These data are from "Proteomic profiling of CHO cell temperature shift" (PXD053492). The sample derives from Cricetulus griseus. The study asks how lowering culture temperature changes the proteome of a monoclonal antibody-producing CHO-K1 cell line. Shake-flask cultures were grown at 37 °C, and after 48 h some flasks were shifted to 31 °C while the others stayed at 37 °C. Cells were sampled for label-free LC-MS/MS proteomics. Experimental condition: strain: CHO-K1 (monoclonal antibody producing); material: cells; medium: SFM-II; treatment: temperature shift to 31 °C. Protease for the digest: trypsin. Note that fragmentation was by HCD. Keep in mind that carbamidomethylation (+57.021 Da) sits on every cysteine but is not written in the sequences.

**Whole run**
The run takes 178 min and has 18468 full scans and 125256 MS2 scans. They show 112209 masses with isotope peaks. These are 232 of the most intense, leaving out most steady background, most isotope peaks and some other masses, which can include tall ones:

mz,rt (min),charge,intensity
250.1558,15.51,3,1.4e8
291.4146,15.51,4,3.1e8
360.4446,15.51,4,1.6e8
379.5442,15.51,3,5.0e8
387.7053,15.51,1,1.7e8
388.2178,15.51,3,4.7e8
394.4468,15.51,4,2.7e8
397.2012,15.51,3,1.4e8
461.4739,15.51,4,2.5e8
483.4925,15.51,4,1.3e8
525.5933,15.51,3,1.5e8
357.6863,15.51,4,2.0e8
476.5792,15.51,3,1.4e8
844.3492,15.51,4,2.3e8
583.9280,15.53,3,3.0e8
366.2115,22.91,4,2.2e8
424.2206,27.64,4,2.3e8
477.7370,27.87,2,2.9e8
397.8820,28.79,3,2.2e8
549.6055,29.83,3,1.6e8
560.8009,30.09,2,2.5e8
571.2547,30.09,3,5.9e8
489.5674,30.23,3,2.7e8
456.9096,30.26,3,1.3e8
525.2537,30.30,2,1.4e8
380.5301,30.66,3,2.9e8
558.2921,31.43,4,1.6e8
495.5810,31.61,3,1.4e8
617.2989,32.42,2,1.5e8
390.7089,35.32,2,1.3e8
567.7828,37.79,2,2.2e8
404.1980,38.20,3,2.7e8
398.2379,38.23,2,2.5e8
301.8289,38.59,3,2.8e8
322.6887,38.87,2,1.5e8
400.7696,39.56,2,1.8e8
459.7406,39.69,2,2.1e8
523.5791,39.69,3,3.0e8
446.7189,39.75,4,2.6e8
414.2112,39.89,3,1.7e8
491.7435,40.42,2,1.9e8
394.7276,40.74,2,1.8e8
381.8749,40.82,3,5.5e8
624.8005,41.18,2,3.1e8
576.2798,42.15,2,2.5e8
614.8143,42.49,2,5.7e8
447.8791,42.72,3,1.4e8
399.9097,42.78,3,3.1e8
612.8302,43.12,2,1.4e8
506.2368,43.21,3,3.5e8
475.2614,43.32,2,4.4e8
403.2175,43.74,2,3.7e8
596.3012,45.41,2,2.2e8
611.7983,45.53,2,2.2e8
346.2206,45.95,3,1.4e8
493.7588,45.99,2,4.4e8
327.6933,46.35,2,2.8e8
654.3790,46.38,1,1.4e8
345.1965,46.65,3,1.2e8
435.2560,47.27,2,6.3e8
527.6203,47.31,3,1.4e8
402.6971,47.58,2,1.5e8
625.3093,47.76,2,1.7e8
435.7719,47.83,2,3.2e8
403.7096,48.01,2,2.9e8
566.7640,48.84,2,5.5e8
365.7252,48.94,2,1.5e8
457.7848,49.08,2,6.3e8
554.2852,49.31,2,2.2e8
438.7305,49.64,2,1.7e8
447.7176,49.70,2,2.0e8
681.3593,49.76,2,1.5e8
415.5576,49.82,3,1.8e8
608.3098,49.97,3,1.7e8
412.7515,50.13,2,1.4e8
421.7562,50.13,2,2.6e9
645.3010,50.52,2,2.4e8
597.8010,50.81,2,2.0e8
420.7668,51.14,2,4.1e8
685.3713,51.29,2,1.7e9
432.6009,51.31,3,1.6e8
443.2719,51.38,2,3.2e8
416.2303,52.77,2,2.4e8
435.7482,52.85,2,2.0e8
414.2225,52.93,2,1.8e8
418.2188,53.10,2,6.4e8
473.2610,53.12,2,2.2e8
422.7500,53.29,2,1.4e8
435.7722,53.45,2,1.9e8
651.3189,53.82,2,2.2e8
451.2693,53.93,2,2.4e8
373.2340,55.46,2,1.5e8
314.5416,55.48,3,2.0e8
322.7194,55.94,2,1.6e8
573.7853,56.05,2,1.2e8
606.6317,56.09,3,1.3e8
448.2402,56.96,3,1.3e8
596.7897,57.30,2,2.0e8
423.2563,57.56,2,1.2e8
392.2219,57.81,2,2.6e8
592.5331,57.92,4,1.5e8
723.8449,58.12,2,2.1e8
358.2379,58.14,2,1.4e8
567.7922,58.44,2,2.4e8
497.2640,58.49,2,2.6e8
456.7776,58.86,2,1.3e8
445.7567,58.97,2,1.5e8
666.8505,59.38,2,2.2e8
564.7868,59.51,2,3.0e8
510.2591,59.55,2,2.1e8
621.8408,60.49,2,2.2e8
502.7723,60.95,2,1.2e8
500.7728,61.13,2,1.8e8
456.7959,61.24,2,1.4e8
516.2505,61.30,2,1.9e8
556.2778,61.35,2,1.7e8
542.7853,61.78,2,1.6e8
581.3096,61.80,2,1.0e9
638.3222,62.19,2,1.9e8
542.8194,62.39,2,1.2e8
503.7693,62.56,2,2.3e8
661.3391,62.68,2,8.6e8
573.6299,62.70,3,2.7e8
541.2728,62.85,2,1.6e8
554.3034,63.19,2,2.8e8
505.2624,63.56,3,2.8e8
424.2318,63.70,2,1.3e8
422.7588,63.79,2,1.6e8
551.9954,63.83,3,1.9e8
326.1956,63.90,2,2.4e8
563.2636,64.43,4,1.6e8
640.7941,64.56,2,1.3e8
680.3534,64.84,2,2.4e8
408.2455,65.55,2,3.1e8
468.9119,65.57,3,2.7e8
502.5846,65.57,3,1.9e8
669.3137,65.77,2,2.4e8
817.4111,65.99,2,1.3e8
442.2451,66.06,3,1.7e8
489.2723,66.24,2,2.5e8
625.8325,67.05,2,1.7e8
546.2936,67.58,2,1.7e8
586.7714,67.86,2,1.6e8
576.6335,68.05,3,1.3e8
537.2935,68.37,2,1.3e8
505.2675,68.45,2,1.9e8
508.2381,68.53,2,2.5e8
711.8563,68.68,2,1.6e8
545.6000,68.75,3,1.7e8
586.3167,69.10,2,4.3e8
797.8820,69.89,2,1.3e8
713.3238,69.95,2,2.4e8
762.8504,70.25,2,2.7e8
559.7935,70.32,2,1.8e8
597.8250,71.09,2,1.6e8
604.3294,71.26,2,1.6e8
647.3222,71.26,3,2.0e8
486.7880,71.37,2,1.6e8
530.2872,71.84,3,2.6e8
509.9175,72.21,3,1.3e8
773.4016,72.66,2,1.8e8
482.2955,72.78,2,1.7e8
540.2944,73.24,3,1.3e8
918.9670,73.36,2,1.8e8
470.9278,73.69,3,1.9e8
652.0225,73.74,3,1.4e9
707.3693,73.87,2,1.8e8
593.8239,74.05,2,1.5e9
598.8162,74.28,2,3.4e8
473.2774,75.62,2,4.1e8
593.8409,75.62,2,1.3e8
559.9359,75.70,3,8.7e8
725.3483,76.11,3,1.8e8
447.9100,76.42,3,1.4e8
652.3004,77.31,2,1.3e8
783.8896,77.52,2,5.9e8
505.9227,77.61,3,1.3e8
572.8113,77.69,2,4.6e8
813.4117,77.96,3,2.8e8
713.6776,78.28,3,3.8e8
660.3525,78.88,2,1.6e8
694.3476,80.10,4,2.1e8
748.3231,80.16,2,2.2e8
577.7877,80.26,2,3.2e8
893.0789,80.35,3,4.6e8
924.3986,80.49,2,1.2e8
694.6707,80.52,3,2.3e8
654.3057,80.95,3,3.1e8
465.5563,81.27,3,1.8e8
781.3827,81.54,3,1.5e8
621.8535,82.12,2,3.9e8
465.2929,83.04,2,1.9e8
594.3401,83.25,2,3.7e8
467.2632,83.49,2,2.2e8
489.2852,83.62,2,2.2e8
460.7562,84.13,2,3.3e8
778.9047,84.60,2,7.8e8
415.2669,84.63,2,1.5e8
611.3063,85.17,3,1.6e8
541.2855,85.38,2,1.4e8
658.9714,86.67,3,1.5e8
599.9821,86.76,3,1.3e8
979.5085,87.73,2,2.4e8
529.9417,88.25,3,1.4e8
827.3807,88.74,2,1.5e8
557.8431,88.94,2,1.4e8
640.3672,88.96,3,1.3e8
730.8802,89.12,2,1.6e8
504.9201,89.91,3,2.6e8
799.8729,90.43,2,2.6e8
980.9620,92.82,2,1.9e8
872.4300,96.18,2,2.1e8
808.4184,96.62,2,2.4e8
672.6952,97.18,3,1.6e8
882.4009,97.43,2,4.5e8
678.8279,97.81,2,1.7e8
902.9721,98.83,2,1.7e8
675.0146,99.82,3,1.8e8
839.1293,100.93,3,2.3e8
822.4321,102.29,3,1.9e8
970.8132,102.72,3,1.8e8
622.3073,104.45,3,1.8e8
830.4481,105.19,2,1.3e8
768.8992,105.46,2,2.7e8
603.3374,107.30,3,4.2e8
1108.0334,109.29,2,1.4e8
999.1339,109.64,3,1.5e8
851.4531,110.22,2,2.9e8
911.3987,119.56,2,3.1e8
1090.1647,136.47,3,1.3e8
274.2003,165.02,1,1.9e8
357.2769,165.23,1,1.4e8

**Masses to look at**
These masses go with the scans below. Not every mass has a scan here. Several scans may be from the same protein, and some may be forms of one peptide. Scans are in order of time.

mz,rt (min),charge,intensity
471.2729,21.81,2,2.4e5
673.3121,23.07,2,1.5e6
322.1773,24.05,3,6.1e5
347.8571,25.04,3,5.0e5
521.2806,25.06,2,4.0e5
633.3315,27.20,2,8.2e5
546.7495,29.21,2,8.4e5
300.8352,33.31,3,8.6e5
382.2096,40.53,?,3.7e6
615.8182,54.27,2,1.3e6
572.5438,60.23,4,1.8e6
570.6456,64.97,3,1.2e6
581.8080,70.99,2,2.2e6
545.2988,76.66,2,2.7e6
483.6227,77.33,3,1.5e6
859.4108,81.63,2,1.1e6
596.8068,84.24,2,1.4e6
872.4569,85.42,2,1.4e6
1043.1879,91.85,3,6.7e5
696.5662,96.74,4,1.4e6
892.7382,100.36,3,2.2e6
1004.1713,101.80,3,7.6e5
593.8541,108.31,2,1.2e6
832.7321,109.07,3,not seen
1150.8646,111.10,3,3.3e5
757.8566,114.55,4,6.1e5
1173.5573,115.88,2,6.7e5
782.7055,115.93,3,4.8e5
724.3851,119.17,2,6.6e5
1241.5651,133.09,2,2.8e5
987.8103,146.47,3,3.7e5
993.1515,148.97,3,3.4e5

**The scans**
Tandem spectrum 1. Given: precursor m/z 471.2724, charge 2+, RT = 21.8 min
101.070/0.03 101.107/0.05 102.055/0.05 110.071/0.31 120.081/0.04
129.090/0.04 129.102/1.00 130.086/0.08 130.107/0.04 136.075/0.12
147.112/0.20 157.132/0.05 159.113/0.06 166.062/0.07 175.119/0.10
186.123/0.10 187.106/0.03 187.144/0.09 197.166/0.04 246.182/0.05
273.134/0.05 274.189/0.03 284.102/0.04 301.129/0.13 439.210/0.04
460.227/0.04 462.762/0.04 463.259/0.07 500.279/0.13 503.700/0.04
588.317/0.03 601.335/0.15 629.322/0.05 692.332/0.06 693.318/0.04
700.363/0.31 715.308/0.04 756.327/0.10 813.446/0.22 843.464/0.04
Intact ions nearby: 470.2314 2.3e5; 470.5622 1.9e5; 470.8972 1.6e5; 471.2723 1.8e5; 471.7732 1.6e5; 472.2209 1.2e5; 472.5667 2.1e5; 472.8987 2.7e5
ID: KLAEPVER
Reliability: very strong
Close rivals: none
What each peak is: 101.107 [a1]; 102.055 [imm. E]; 175.119 [y1]; 462.762 [precursor-NH3^2]; 500.279 [y4]; 629.322 [y5]; 700.363 [y6]; 813.446 [y7]

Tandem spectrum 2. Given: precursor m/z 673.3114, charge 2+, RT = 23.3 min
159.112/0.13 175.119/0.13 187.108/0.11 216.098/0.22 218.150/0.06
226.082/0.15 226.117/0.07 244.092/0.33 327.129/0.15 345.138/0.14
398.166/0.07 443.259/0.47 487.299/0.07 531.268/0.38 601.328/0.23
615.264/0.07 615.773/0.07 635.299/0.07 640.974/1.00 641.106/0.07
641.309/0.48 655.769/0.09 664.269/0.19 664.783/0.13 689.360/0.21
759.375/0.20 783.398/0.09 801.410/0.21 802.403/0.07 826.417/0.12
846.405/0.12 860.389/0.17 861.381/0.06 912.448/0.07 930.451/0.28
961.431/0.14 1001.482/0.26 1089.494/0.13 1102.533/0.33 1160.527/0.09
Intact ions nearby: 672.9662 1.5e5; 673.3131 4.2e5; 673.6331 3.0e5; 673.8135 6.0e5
ID: NETAEEAGTPQAK
Reliability: very strong
Close rivals: none
What each peak is: 216.098 [a2]; 218.150 [y2]; 226.082 [b2-H2O]; 226.117 [PQ internal]; 244.092 [b2]; 327.129 [b3-H2O]; 345.138 [b3]; 398.166 [b4-H2O]; 443.259 [y4]; 601.328 [y6]; 783.398 [y8-H2O]; 801.410 [y8]; 912.448 [y9-H2O]; 930.451 [y9]; 1001.482 [y10]; 1102.533 [y11]
Likely co-fragmented peptide: SVAGADSPQSSANR, 2+, precursor 673.81. Ions: 175.119 [y1]; 187.108 [b2]; 759.375 [y7]; 846.405 [y8]; 961.431 [y9]; 1089.494 [y11]; 1160.527 [y12]

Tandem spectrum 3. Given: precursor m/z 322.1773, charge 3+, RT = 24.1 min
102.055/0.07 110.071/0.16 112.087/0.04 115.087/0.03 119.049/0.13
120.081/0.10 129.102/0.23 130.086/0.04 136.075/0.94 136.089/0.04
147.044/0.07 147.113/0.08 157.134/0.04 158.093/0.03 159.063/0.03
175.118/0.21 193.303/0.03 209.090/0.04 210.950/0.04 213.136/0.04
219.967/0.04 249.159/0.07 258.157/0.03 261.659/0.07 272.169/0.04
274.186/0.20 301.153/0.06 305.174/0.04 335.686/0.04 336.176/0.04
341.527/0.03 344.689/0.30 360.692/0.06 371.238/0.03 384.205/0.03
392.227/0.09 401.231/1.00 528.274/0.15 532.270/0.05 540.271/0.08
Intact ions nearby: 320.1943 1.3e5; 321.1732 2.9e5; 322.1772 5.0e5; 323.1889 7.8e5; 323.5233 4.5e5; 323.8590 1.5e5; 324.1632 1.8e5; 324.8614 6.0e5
ID: YLREEVR
Reliability: very strong
Close rivals: none
What each peak is: 102.055 [imm. E]; 112.087 [imm. R-NH3]; 136.075 [imm. Y]; 158.093 [y1-NH3]; 175.118 [y1]; 249.159 [a2]; 274.186 [y2]; 335.686 [y5-H2O^2]; 336.176 [y5-NH3^2]; 344.689 [y5^2]; 392.227 [y6-H2O^2]; 401.231 [y6^2]; 528.274 [LREE internal]; 532.270 [y4]

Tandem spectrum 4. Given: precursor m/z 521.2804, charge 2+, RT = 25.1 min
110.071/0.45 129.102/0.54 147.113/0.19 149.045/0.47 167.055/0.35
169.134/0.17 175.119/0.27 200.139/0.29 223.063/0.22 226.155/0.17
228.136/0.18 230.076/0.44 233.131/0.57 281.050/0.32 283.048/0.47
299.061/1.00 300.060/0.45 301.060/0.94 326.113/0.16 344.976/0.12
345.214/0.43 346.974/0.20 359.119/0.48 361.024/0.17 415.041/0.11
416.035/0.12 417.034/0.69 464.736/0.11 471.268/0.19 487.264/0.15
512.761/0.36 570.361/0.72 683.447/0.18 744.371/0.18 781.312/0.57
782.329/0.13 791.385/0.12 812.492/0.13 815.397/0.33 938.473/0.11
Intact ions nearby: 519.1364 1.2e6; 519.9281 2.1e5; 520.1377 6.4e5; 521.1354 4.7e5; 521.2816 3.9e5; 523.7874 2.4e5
ID: NDEIPKPTK
Reliability: very strong
Close rivals: none
What each peak is: 129.102 [y1-H2O]; 147.113 [y1]; 230.076 [b2]; 345.214 [y3]; 359.119 [b3]; 512.761 [precursor-NH3^2]; 570.361 [y5]; 683.447 [y6]; 812.492 [y7]

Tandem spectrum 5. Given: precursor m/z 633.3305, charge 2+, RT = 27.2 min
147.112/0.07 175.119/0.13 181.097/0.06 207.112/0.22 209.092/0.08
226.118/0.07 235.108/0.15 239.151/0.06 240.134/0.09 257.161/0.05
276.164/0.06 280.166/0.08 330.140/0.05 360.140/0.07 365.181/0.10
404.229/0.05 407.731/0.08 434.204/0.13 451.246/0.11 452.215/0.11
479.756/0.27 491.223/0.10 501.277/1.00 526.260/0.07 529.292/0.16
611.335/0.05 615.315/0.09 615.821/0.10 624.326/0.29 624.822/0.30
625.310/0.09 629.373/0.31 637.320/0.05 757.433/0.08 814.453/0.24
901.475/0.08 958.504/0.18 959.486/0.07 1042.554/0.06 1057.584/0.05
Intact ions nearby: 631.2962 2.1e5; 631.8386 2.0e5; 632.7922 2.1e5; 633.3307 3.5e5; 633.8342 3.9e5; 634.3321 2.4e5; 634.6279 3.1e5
ID: (-17.03)-QPVGSGQKPQTR
Reliability: very strong
Close rivals: none
What each peak is: 175.119 [y1]; 181.097 [a2]; 209.092 [b2]; 226.118 [PQ internal]; 257.161 [QK internal]; 276.164 [y2]; 280.166 [a3]; 330.140 [GSGQ internal]; 365.181 [b4]; 404.229 [y3]; 407.731 [y7^2]; 434.204 [b5-H2O]; 451.246 [y8^2]; 452.215 [b5]; 479.756 [y9^2]; 491.223 [b6-H2O]; 501.277 [y4]; 526.260 [PVGSGQ internal]; 529.292 [y10^2]; 624.326 [precursor-H2O^2]; 624.822 [precursor-NH3^2]; 629.373 [y5]; 757.433 [y6]; 814.453 [y7]; 901.475 [y8]; 958.504 [y9]; 1057.584 [y10]

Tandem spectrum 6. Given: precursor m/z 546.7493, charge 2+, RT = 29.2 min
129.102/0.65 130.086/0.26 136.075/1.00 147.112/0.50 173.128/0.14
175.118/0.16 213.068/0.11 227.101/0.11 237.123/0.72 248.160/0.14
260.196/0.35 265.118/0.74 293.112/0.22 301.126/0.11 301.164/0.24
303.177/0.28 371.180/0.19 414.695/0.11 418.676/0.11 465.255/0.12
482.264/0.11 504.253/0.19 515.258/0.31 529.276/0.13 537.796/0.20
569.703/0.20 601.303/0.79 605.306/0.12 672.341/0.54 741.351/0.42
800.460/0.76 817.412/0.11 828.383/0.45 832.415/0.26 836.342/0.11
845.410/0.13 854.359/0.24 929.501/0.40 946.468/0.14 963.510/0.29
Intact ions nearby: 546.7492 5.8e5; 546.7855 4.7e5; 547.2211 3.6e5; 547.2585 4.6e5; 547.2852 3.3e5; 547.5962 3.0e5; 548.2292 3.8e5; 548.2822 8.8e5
ID: TYSPEPDQR
Reliability: very strong
Close rivals: none
What each peak is: 136.075 [imm. Y]; 175.118 [y1]; 237.123 [a2]; 265.118 [b2]; 303.177 [y2]; 371.180 [y6^2]; 414.695 [y7^2]; 515.258 [y4]; 741.351 [y6]; 828.383 [y7]

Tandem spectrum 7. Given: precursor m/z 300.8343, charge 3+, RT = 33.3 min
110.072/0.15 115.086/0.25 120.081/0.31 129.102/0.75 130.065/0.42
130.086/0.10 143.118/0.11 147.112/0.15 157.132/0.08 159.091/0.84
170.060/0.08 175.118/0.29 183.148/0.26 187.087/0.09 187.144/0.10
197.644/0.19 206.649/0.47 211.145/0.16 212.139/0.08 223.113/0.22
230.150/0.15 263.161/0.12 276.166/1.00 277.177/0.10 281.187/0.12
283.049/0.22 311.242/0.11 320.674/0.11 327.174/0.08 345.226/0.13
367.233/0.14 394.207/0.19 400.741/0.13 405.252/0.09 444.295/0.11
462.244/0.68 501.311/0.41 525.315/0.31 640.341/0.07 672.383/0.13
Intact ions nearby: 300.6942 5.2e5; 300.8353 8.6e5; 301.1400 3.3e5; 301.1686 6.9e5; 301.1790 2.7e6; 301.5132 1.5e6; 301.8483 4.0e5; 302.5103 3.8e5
ID: LFDHAVAK
Reliability: very strong
Close rivals: none
What each peak is: 110.072 [imm. H]; 120.081 [imm. F]; 129.102 [y1-H2O]; 130.086 [y1-NH3]; 147.112 [y1]; 263.161 [y5^2]; 320.674 [y6^2]; 394.207 [y7^2]; 525.315 [y5]; 640.341 [y6]

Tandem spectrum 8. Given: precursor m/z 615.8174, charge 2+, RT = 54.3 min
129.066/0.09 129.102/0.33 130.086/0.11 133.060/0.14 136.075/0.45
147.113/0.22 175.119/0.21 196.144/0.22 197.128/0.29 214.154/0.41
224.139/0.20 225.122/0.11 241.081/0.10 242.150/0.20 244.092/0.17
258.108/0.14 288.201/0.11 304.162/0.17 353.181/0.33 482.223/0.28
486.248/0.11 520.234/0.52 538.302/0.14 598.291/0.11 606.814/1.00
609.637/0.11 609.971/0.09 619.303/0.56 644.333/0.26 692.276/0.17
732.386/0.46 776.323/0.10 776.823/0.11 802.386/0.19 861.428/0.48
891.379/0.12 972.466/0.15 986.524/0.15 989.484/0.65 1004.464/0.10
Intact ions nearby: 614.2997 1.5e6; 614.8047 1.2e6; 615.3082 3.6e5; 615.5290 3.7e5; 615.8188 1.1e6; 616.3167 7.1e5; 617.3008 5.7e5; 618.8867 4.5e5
ID: QLQELVSEER
Reliability: very strong
Close rivals: none
What each peak is: 175.119 [y1]; 214.154 [a2]; 224.139 [b2-H2O]; 225.122 [b2-NH3]; 242.150 [b2]; 258.108 [QE internal]; 304.162 [y2]; 353.181 [b3-NH3]; 482.223 [b4-NH3]; 520.234 [y4]; 606.814 [precursor-H2O^2]; 619.303 [y5]; 732.386 [y6]; 861.428 [y7]; 972.466 [y8-NH3]; 989.484 [y8]

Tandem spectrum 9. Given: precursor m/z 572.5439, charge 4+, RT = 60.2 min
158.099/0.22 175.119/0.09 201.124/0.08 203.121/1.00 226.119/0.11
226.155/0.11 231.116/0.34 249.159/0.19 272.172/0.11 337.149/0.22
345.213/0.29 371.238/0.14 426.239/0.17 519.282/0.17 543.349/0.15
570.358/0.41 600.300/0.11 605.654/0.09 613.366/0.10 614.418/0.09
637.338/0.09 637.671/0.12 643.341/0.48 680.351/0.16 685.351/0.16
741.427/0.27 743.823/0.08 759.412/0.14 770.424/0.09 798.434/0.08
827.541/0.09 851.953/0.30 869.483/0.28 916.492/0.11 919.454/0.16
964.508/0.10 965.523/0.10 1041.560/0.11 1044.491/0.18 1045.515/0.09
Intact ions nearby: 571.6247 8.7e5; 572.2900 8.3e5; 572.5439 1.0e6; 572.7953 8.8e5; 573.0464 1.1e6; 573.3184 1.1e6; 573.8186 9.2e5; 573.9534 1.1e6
ID: MVEPQYQELKNDEIPKPTK
Reliability: strong
Close rivals: none
What each peak is: 203.121 [a2]; 226.119 [PQ internal]; 226.155 [PK internal]; 231.116 [b2]; 345.213 [y3]; 570.358 [y5]; 643.341 [y16^3]; 770.424 [y13^2]; 851.953 [y14^2]; 964.508 [y16^2]; 1041.560 [y9]

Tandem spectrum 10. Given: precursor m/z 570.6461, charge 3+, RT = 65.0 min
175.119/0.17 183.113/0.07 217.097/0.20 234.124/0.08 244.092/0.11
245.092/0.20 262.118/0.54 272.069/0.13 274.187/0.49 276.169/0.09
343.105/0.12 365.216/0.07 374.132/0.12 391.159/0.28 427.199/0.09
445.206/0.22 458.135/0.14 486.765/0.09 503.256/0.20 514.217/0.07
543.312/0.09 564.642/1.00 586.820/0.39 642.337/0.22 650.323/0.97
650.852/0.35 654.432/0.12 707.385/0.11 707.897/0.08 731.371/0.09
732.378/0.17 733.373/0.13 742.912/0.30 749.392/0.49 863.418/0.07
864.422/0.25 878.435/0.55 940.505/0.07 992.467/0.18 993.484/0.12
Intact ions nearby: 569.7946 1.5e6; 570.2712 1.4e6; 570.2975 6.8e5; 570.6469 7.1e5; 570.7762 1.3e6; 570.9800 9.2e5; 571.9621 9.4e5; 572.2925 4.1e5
ID: QPALQSLGLQEDVRR
Reliability: very strong
Close rivals: none
What each peak is: 175.119 [y1]; 486.765 [y8^2]; 543.312 [y9^2]; 564.642 [precursor-H2O^3]; 586.820 [y10^2]; 642.337 [y11-NH3^2]; 650.852 [y11^2]; 707.385 [y12^2]; 742.912 [y13^2]

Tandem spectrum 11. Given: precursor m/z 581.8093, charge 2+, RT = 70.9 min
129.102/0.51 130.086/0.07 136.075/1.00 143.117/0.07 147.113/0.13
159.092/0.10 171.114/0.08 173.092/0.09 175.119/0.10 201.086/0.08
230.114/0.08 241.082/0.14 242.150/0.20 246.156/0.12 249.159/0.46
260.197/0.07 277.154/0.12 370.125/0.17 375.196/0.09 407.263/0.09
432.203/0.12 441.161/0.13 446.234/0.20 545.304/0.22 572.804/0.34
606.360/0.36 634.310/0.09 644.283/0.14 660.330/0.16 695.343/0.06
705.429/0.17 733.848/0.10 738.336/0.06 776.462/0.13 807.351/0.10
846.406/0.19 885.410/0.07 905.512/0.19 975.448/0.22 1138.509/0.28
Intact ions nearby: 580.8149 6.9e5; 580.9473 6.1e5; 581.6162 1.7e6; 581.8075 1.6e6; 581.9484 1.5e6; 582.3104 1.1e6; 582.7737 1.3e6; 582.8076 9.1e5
ID: QEEAVAQFLK
Reliability: very strong
Close rivals: none
What each peak is: 129.102 [y1-H2O]; 130.086 [y1-NH3]; 147.113 [y1]; 230.114 [a2]; 241.082 [b2-NH3]; 242.150 [AVA internal]; 260.197 [y2]; 370.125 [b3-NH3]; 407.263 [y3]; 441.161 [b4-NH3]; 572.804 [precursor-H2O^2]; 606.360 [y5]; 705.429 [y6]; 738.336 [b7-H2O]; 776.462 [y7]; 885.410 [b8-H2O]; 905.512 [y8]

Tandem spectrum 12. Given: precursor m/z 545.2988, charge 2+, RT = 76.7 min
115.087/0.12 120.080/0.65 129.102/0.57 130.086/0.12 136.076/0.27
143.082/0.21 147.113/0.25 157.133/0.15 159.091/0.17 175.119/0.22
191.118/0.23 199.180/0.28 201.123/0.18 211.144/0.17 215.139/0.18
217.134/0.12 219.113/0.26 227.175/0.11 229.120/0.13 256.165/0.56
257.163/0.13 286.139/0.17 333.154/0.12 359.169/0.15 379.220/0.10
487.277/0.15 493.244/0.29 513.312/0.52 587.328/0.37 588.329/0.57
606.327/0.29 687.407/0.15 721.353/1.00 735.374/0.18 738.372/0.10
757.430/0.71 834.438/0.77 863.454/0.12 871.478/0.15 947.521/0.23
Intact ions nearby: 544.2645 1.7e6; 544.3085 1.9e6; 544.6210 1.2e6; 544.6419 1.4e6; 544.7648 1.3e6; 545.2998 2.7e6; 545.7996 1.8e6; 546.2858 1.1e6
ID: AALLDISCVK
Reliability: very strong
Close rivals: none
What each peak is: 115.087 [a2]; 129.102 [y1-H2O]; 130.086 [y1-NH3]; 143.082 [b2]; 147.113 [y1]; 256.165 [b3]; 493.244 [y4]; 606.327 [y5]; 721.353 [y6]; 834.438 [y7]; 947.521 [y8]
Likely co-fragmented peptide: FANPFPAAVR, 2+, precursor 545.29. Ions: 175.119 [y1]; 219.113 [b2]; 333.154 [b3]; 513.312 [y5]; 757.430 [y7]; 871.478 [y8]

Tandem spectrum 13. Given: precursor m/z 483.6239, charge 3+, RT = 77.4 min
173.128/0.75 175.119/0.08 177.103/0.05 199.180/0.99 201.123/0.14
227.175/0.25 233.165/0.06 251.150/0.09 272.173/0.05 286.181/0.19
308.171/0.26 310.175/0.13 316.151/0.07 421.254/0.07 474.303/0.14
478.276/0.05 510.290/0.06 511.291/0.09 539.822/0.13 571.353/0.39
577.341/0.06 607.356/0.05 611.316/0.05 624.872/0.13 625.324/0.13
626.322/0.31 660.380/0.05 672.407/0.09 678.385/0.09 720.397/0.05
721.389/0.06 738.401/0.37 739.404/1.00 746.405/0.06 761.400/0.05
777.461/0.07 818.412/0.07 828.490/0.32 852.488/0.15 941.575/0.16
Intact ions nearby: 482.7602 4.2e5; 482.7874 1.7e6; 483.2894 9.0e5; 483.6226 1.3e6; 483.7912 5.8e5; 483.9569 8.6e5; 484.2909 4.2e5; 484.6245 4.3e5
ID: TVGLHLGVTPSVLR
Reliability: very strong
Close rivals: none
What each peak is: 173.128 [a2]; 175.119 [y1]; 201.123 [b2]; 286.181 [y5^2]; 308.171 [GLH internal]; 421.254 [GLHL internal]; 474.303 [y4]; 539.822 [y10^2]; 571.353 [y5]; 624.872 [y12^2]; 660.380 [b7-H2O]; 672.407 [y6]; 678.385 [b7]; 777.461 [b8]; 828.490 [y8]; 941.575 [y9]

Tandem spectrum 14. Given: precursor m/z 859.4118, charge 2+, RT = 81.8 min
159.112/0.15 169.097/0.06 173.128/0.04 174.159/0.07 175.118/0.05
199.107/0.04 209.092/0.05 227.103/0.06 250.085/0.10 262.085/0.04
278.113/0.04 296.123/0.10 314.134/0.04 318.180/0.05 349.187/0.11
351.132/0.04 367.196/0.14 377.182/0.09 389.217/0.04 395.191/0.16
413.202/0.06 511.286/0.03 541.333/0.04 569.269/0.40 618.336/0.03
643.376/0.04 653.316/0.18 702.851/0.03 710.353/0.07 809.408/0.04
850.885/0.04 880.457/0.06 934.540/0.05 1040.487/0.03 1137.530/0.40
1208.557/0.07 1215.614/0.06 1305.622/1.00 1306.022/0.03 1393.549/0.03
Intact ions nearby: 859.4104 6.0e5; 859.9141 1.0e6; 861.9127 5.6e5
ID: EPSVPAPCAVSTAFER
Reliability: very strong
Close rivals: none
What each peak is: 169.097 [PA internal]; 175.118 [y1]; 199.107 [a2]; 209.092 [b2-H2O]; 227.103 [b2]; 296.123 [b3-H2O]; 314.134 [b3]; 395.191 [b4-H2O]; 413.202 [b4]; 569.269 [y10^2]; 653.316 [y12^2]; 702.851 [y13^2]; 710.353 [y6]; 809.408 [y7]; 850.885 [precursor-NH3^2]; 880.457 [y8]; 1040.487 [y9]; 1137.530 [y10]; 1208.557 [y11]; 1305.622 [y12]

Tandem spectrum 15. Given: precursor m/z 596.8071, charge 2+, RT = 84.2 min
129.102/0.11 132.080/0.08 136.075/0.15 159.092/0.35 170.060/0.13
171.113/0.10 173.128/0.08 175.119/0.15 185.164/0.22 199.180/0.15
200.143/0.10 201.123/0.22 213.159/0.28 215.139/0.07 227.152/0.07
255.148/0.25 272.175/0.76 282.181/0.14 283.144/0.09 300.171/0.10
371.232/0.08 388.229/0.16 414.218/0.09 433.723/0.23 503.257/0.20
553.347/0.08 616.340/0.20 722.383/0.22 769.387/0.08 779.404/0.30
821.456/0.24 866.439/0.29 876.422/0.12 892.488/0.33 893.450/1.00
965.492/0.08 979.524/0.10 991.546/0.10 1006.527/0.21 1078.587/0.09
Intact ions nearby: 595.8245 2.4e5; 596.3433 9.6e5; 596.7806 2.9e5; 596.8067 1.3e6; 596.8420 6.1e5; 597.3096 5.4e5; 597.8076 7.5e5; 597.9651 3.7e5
ID: WINYLDVNR
Reliability: very strong
Close rivals: none
What each peak is: 136.075 [imm. Y]; 159.092 [imm. W]; 175.119 [y1]; 272.175 [a2]; 300.171 [b2]; 388.229 [y3]; 503.257 [y4]; 616.340 [y5]; 779.404 [y6]; 876.422 [y7-NH3]; 893.450 [y7]; 1006.527 [y8]
Likely co-fragmented peptide: LSVAVTEAFVR, 2+, precursor 596.34. Ions: 201.123 [b2]; 722.383 [y6]; 821.456 [y7]; 892.488 [y8]; 1078.587 [y10]

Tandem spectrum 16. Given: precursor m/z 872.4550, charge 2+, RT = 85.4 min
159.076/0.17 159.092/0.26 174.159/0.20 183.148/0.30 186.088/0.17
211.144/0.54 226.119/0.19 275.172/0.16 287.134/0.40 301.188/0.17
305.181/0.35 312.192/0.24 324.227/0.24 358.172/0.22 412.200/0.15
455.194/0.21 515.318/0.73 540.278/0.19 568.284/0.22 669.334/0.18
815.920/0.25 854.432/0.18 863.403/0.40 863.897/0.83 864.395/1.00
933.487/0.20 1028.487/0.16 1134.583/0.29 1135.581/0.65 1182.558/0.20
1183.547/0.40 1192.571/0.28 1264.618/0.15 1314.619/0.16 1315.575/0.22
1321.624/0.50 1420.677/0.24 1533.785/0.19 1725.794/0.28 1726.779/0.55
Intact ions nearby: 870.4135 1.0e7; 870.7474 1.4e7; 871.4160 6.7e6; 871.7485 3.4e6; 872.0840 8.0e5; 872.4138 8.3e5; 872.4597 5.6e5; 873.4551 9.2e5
ID: LPLVECVQMTQAVQK
Reliability: very strong
Close rivals: none
What each peak is: 183.148 [a2]; 211.144 [b2]; 275.172 [y2]; 324.227 [b3]; 815.920 [y14^2]; 933.487 [y8]; 1192.571 [y10]; 1321.624 [y11]; 1420.677 [y12]; 1533.785 [y13]

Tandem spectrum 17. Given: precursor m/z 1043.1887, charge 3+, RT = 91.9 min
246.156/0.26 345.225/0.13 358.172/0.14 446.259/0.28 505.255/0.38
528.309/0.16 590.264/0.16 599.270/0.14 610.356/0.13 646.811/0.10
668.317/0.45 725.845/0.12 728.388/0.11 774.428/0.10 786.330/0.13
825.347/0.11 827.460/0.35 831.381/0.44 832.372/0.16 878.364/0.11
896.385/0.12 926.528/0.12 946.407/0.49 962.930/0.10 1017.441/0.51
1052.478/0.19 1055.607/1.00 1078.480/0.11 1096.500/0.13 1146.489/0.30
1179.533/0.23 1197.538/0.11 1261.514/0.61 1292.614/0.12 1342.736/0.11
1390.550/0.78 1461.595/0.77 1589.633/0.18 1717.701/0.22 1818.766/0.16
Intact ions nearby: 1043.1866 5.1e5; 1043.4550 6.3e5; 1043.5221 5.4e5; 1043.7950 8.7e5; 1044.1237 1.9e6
ID: DSSHLMNGPISQTTSQTSSIPALTQVPTTK
Reliability: weak
Close rivals: none
What each peak is: 446.259 [y4]; 528.309 [y10^2]; 774.428 [y7]; 1052.478 [b10]; 1055.607 [y10]; 1342.736 [y13]

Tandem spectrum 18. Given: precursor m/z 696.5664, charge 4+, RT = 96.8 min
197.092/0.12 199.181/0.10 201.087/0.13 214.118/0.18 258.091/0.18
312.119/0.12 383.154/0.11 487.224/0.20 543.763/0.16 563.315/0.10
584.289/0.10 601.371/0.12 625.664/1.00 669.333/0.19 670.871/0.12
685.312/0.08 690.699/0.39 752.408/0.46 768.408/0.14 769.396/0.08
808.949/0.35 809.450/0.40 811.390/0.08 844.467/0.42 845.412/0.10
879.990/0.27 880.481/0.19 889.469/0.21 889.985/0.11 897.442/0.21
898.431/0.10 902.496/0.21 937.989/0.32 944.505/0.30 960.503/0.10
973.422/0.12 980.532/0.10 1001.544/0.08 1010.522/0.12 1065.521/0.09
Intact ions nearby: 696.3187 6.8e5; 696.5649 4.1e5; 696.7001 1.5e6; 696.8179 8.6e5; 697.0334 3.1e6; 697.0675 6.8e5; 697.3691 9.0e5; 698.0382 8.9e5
ID: MTDLSDNPVHESMWELEVEDLHR selected as M+1
Reliability: weak
Close rivals: none
What each peak is: 669.333 [y5]; 768.408 [y6]; 897.442 [y7]; 973.422 [b9]; 1010.522 [y8]

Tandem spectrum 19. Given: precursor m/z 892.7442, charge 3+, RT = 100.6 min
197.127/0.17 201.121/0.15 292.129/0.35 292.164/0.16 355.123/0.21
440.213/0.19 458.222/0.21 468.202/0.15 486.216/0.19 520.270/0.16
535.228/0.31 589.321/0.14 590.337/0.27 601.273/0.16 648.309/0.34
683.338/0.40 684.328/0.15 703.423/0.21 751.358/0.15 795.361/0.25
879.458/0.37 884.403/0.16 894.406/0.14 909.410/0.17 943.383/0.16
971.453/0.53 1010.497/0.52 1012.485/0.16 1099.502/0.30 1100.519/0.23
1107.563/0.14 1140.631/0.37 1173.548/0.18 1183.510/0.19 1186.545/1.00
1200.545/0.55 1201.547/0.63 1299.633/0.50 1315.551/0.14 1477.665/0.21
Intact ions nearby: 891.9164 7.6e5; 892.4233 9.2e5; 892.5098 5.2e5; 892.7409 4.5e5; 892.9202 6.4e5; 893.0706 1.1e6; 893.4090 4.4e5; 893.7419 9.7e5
ID: YKVEYPVMYSTDPENGHIFNCI
Reliability: strong
Close rivals: none
What each peak is: 292.129 [y2]; 292.164 [b2]; 520.270 [b4]; 535.228 [y4-H2O]; 648.309 [PENGHI internal]; 683.338 [b5]; 879.458 [b7]; 1010.497 [b8]; 1173.548 [b9]; 1183.510 [y10-NH3]; 1200.545 [y10]; 1201.547 [y10 iso1]; 1315.551 [y11]

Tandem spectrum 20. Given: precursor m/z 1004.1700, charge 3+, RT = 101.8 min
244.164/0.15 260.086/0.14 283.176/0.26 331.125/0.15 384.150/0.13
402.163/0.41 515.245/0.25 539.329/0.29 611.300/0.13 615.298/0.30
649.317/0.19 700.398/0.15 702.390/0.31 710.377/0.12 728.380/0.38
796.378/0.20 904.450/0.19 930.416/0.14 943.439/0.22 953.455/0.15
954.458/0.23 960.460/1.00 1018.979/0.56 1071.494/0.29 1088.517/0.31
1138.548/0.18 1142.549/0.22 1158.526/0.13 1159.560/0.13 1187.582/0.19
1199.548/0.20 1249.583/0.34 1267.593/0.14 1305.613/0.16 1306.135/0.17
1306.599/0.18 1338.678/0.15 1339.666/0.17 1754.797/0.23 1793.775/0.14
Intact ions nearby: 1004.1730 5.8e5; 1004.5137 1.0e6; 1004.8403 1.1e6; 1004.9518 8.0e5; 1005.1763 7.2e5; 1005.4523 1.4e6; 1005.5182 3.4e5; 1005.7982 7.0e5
ID: LGLESDIPEPSISPVTSTVQPTSTSDQPK
Reliability: strong
Close rivals: none
What each peak is: 244.164 [y2]; 611.300 [PEPSIS internal]; 615.298 [b6]; 710.377 [b7-H2O]; 728.380 [b7]; 943.439 [y9-NH3]; 960.460 [y9]; 1071.494 [y10-NH3]; 1088.517 [y10]; 1138.548 [b11]; 1187.582 [y11]; 1338.678 [b13]
Likely co-fragmented peptide: SGDAAIVDM(+15.99)VPGKPMCVESFSDYPPLGR, 3+, precursor 1004.46. Ions: 260.086 [b3]; 331.125 [b4]; 402.163 [b5]; 515.245 [b6]; 539.329 [y5]; 702.390 [y6]; 904.450 [y8]; 1267.593 [y11]

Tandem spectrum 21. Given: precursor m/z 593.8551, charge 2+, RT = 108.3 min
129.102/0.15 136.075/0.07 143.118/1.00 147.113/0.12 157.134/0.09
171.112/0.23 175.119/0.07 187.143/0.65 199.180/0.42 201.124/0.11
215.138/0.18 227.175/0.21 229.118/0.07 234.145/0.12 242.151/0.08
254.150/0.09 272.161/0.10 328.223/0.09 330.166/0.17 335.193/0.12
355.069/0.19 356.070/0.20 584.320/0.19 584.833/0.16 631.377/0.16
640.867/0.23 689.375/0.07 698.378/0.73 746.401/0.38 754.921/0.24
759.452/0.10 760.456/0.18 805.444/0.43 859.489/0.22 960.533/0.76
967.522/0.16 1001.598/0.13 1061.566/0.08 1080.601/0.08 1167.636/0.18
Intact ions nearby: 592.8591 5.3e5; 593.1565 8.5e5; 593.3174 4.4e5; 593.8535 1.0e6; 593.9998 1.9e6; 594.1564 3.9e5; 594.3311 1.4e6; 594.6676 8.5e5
ID: LLTLDTLLER
Reliability: very strong
Close rivals: none
What each peak is: 175.119 [y1]; 199.180 [a2]; 227.175 [b2]; 328.223 [b3]; 330.166 [TLD internal]; 631.377 [y5]; 746.401 [y6]; 859.489 [y7]; 960.533 [y8]

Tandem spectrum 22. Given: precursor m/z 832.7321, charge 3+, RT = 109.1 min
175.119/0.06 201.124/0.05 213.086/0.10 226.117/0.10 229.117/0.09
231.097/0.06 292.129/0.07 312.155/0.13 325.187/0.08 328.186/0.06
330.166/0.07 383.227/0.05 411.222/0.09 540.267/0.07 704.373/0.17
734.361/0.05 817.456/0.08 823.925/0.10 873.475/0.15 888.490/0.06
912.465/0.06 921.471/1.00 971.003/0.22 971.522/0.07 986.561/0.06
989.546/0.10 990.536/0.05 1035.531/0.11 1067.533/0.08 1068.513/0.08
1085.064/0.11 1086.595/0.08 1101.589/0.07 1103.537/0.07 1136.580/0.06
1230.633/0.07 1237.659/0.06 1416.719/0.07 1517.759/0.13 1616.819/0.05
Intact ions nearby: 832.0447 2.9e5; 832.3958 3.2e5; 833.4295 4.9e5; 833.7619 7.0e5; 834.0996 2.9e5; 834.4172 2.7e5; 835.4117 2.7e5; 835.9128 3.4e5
ID: AGYAGEDCPKVDFPTAIGMVLER
Reliability: strong
Close rivals: none
What each peak is: 175.119 [y1]; 292.129 [b3]; 704.373 [y6]; 817.456 [y7]; 888.490 [y8]; 971.522 [y9-H2O]; 989.546 [y9]; 1067.533 [y19^2]; 1086.595 [y10]
Likely co-fragmented peptide: ETVVEVPQVTWEDIGGLEDVKR, 3+, precursor 833.43. Ions: 231.097 [b2]; 330.166 [b3]; 873.475 [y8]; 986.561 [y9]; 1101.589 [y10]; 1230.633 [y11]; 1517.759 [y13]; 1616.819 [y14]

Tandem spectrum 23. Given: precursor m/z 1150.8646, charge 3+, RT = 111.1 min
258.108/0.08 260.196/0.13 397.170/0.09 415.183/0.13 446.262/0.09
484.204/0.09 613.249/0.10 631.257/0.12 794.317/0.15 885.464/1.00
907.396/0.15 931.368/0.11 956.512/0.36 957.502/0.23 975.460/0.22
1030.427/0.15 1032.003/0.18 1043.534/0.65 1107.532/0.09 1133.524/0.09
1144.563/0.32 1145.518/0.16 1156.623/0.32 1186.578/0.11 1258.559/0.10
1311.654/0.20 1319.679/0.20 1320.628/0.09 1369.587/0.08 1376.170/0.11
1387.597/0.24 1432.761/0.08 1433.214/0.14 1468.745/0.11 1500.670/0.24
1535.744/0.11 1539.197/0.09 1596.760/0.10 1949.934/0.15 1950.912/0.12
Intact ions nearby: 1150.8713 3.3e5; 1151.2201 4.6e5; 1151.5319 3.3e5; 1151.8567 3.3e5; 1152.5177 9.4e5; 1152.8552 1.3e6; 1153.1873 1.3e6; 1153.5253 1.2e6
ID: QEAESQEEVDLELPSTESEYLSAPEAAAGEIK selected as M+1
Reliability: strong
Close rivals: none
What each peak is: 258.108 [b2]; 260.196 [y2]; 415.183 [PSTE internal]; 446.262 [y4]; 631.257 [PSTESE internal]; 885.464 [y9]; 931.368 [b8]; 956.512 [y10]; 975.460 [y19^2]; 1030.427 [b9]; 1032.003 [y20^2]; 1043.534 [y11]; 1144.563 [y22-NH3^2]; 1156.623 [y12]; 1258.559 [b11]; 1319.679 [y13]; 1369.587 [b12-H2O]; 1387.597 [b12]; 1500.670 [b13]; 1535.744 [y15]; 1596.760 [y30^2]; 1949.934 [y19]

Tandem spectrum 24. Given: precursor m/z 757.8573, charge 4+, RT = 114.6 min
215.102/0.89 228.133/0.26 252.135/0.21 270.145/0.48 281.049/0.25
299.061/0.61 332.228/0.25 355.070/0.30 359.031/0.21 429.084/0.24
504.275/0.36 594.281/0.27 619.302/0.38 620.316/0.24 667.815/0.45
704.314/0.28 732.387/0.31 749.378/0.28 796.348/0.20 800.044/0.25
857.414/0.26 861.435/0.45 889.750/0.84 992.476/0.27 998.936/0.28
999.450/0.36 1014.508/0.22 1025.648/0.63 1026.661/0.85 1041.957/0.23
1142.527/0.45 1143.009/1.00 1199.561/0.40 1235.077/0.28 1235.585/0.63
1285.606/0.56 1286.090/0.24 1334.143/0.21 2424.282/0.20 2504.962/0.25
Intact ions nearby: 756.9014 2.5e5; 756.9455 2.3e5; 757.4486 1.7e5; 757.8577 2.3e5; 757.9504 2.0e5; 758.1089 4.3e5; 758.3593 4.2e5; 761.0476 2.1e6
ID: unknown

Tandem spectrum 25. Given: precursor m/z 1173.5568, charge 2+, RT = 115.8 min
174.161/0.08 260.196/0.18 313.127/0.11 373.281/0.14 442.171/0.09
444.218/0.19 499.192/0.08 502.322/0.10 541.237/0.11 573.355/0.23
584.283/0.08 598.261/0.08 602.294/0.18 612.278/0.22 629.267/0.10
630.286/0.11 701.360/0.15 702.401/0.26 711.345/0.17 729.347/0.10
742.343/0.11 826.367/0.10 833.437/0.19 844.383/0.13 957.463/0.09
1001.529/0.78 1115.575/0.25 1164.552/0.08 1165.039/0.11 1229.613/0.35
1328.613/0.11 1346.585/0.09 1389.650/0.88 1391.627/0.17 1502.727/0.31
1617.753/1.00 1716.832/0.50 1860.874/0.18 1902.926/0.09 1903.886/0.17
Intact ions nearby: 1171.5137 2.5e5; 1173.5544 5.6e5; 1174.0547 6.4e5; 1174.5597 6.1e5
ID: GIEGSWVDICNNPAMEAEILK
Reliability: very strong
Close rivals: none
What each peak is: 260.196 [y2]; 373.281 [y3]; 502.322 [y4]; 573.355 [y5]; 602.294 [a6]; 612.278 [b6-H2O]; 630.286 [b6]; 701.360 [a7]; 702.401 [y6]; 711.345 [b7-H2O]; 729.347 [b7]; 826.367 [b8-H2O]; 833.437 [y7]; 844.383 [b8]; 957.463 [b9]; 1001.529 [y9]; 1115.575 [y10]; 1164.552 [precursor-H2O^2]; 1165.039 [precursor-NH3^2]; 1229.613 [y11]; 1389.650 [y12]; 1502.727 [y13]; 1617.753 [y14]; 1716.832 [y15]

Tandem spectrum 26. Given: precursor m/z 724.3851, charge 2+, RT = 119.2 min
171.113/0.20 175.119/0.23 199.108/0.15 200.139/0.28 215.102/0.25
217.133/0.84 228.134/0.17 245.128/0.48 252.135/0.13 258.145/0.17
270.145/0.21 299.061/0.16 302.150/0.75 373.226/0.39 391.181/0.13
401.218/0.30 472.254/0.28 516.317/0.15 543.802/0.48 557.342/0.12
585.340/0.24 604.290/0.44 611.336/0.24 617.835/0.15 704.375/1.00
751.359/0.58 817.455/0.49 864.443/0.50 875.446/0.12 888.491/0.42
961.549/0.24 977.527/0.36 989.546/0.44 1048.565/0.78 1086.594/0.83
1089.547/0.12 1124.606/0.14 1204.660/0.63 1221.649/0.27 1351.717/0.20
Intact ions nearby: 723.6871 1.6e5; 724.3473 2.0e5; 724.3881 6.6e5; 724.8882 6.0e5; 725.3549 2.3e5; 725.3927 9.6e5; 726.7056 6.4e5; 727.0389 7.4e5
Against scan 22, this peptide measures about 1048.42 Da lighter. Recurring here: scan 22's y1, y6, y7, y8, y9 and y10.
ID: VDFPTAIGMVLER
Reliability: very strong
Close rivals: none
What each peak is: 175.119 [y1]; 215.102 [b2]; 252.135 [PTA-H2O internal]; 270.145 [PTA internal]; 516.317 [y4]; 543.802 [y10^2]; 704.375 [y6]; 817.455 [y7]; 888.491 [y8]; 989.546 [y9]; 1086.594 [y10]

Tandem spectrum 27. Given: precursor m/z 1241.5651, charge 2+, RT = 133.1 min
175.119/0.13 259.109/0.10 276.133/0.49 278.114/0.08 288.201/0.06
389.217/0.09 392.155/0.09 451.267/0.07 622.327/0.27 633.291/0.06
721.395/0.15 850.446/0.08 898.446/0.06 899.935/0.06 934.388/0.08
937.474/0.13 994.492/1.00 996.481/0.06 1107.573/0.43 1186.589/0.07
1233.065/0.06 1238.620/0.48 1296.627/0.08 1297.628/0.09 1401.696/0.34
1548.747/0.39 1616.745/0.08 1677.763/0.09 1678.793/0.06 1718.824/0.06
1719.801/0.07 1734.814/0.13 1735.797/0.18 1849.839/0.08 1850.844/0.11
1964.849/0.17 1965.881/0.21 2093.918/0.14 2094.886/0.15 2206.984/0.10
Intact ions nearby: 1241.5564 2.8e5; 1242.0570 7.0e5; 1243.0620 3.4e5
ID: FQLEDDGEFYMIGSEVGNYLR
Reliability: very strong
Close rivals: none
What each peak is: 175.119 [y1]; 259.109 [b2-NH3]; 276.133 [b2]; 278.114 [NY internal]; 288.201 [y2]; 389.217 [b3]; 451.267 [y3]; 622.327 [y5]; 633.291 [b5]; 721.395 [y6]; 850.446 [y7]; 934.388 [b8]; 937.474 [y8]; 994.492 [y9]; 1107.573 [y10]; 1233.065 [precursor-NH3^2]; 1238.620 [y11]; 1401.696 [y12]; 1548.747 [y13]; 1677.763 [y14]; 1734.814 [y15]; 1849.839 [y16]; 1850.844 [y16 iso1]; 1964.849 [y17]; 2093.918 [y18]; 2206.984 [y19]

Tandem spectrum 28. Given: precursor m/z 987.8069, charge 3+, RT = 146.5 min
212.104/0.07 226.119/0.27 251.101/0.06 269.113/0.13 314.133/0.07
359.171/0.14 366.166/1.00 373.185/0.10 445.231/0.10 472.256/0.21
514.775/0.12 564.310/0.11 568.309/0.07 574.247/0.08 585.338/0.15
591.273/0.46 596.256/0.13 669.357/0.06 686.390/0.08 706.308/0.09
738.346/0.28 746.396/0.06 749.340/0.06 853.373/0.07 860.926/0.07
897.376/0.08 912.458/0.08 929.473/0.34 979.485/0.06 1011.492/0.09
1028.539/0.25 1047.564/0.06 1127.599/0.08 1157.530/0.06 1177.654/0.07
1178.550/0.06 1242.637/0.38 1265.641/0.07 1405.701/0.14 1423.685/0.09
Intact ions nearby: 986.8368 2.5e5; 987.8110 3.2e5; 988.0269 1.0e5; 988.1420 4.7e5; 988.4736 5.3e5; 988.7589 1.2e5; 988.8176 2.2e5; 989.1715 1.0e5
ID: NPFLITNEVVDYISGGGFSNVFPQPSY
Reliability: very strong
Close rivals: none
What each peak is: 212.104 [b2]; 226.119 [PQ internal]; 251.101 [y2-H2O]; 269.113 [y2]; 359.171 [b3]; 366.166 [y3]; 373.185 [FPQ internal]; 472.256 [b4]; 568.309 [b5-NH3]; 574.247 [y5-NH3]; 585.338 [b5]; 591.273 [y5]; 669.357 [b6-NH3]; 686.390 [b6]; 738.346 [y6]; 929.473 [b8]; 1028.539 [b9]; 1242.637 [b11]; 1405.701 [b12]

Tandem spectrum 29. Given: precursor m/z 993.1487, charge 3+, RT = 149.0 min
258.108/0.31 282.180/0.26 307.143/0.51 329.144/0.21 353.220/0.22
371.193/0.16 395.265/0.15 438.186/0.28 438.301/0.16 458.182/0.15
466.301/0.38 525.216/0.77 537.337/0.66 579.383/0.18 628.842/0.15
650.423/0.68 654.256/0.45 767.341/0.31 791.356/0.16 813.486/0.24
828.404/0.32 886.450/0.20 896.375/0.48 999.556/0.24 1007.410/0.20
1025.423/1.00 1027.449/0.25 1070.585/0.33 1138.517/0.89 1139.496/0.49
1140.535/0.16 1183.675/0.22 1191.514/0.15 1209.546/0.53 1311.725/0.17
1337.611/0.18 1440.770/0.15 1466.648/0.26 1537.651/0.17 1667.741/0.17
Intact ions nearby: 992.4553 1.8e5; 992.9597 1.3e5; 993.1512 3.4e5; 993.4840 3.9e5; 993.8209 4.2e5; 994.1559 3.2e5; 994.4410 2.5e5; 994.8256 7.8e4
ID: LAPLAAIYQEIQEAEQAIEELESMCK
Reliability: very strong
Close rivals: none
What each peak is: 258.108 [QE internal]; 282.180 [b3]; 307.143 [y2]; 329.144 [QEA internal]; 353.220 [APLA internal]; 371.193 [QEI internal]; 395.265 [b4]; 438.186 [y3]; 466.301 [b5]; 525.216 [y4]; 537.337 [b6]; 650.423 [b7]; 654.256 [y5]; 767.341 [y6]; 813.486 [b8]; 896.375 [y7]; 1007.410 [y8-H2O]; 1025.423 [y8]; 1070.585 [b10]; 1138.517 [y9]; 1183.675 [b11]; 1209.546 [y10]; 1311.725 [b12]; 1337.611 [y11]; 1440.770 [b13]; 1466.648 [y12]

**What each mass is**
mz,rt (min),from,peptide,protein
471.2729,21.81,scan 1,KLAEPVER,Larp4b
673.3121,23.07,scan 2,NETAEEAGTPQAK,Nucleolar and coiled-body phosphoprotein 1-like isoform 1 (A0A061I786)
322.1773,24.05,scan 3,YLREEVR,Larp4b
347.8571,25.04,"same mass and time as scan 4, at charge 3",NDEIPKPTK,Pir
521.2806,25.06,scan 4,NDEIPKPTK,Pir
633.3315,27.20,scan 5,(-17.03)-QPVGSGQKPQTR,Nucleolar and coiled-body phosphoprotein 1-like isoform 1 (A0A061I786)
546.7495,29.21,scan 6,TYSPEPDQR,Tpp1
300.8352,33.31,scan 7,LFDHAVAK,long-chain-fatty-acid--CoA ligase (A0A8C2M8S7)
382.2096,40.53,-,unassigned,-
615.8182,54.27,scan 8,QLQELVSEER,WW domain-binding protein 4 (A0A061IJV5)
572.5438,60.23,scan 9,MVEPQYQELKNDEIPKPTK,Pir
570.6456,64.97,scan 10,QPALQSLGLQEDVRR,Thada
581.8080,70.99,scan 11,QEEAVAQFLK,Tpp1
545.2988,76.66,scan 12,AALLDISCVK,long-chain-fatty-acid--CoA ligase (A0A8C2M8S7)
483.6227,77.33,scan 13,TVGLHLGVTPSVLR,Tpp1
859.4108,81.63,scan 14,EPSVPAPCAVSTAFER,Larp4b
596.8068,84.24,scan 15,WINYLDVNR,long-chain-fatty-acid--CoA ligase (A0A8C2M8S7)
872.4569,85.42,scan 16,LPLVECVQMTQAVQK,Pfkp
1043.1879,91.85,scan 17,DSSHLMNGPISQTTSQTSSIPALTQVPTTK (uncertain),"Larp4b, if the peptide is right"
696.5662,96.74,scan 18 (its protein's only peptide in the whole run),MTDLSDNPVHESMWELEVEDLHR selected as M+1 (uncertain),"Rmi2, if the peptide is right (rests on one peptide)"
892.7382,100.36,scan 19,YKVEYPVMYSTDPENGHIFNCI,Mgst3
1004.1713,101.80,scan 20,LGLESDIPEPSISPVTSTVQPTSTSDQPK,WW domain-binding protein 4 (A0A061IJV5)
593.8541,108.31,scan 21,LLTLDTLLER,Thada
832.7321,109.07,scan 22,AGYAGEDCPKVDFPTAIGMVLER,Actl6a
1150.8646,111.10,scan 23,QEAESQEEVDLELPSTESEYLSAPEAAAGEIK selected as M+1,WW domain-binding protein 4 (A0A061IJV5)
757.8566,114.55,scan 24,unassigned,-
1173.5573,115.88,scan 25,GIEGSWVDICNNPAMEAEILK,long-chain-fatty-acid--CoA ligase (A0A8C2M8S7)
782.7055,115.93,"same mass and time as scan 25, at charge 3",GIEGSWVDICNNPAMEAEILK,long-chain-fatty-acid--CoA ligase (A0A8C2M8S7)
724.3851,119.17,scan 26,VDFPTAIGMVLER,Actl6a
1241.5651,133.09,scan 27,FQLEDDGEFYMIGSEVGNYLR,Smarcb1
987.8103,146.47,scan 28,NPFLITNEVVDYISGGGFSNVFPQPSY,Tpp1
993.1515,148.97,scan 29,LAPLAAIYQEIQEAEQAIEELESMCK,WW domain-binding protein 4 (A0A061IJV5)

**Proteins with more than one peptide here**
- Scans 1, 3 and 14: 3 peptides of La-related protein 4B isoform X2 (Larp4b, A0A8C2MX46). These scans cover residues 290-296, 582-597 and 684-691 of its 737 residues. Scan 17 may belong here too.
- Scans 2 and 5: 2 peptides of Nucleolar and coiled-body phosphoprotein 1-like isoform 1 (H671_3g10210, A0A061I786). These scans cover residues 440-451 and 609-621 of its 719 residues.
- Scans 4 and 9: 2 peptides of Pirin (Pir, A0A061HUL9). These scans cover residues 126-144 of its 290 residues.
- Scans 6, 11, 13 and 28: 4 peptides of Tripeptidyl-peptidase 1 (Tpp1, A0A9J7JBR7). These scans cover residues 29-37, 202-215 and 404-440 of its 572 residues.
- Scans 7, 12, 15 and 25: 4 peptides of long-chain-fatty-acid--CoA ligase (LOC100772169, A0A8C2M8S7). These scans cover residues 82-89, 125-133, 214-223 and 631-651 of its 711 residues.
- Scans 8, 20, 23 and 29: 4 peptides of WW domain-binding protein 4 (H671_1g3622, A0A061IJV5). These scans cover residues 103-131, 323-354, 506-531 and 540-549 of its 838 residues.
- Scans 10 and 21: 2 peptides of tRNA (32-2'-O)-methyltransferase regulator THADA (Thada, A0A9J7G4P3). These scans cover residues 1504-1518 and 1584-1593 of its 1995 residues.
- Scans 22 and 26: 2 peptides of Actin-like protein 6A (Actl6a, G3I1D2). These scans cover residues 25-47 of its 429 residues.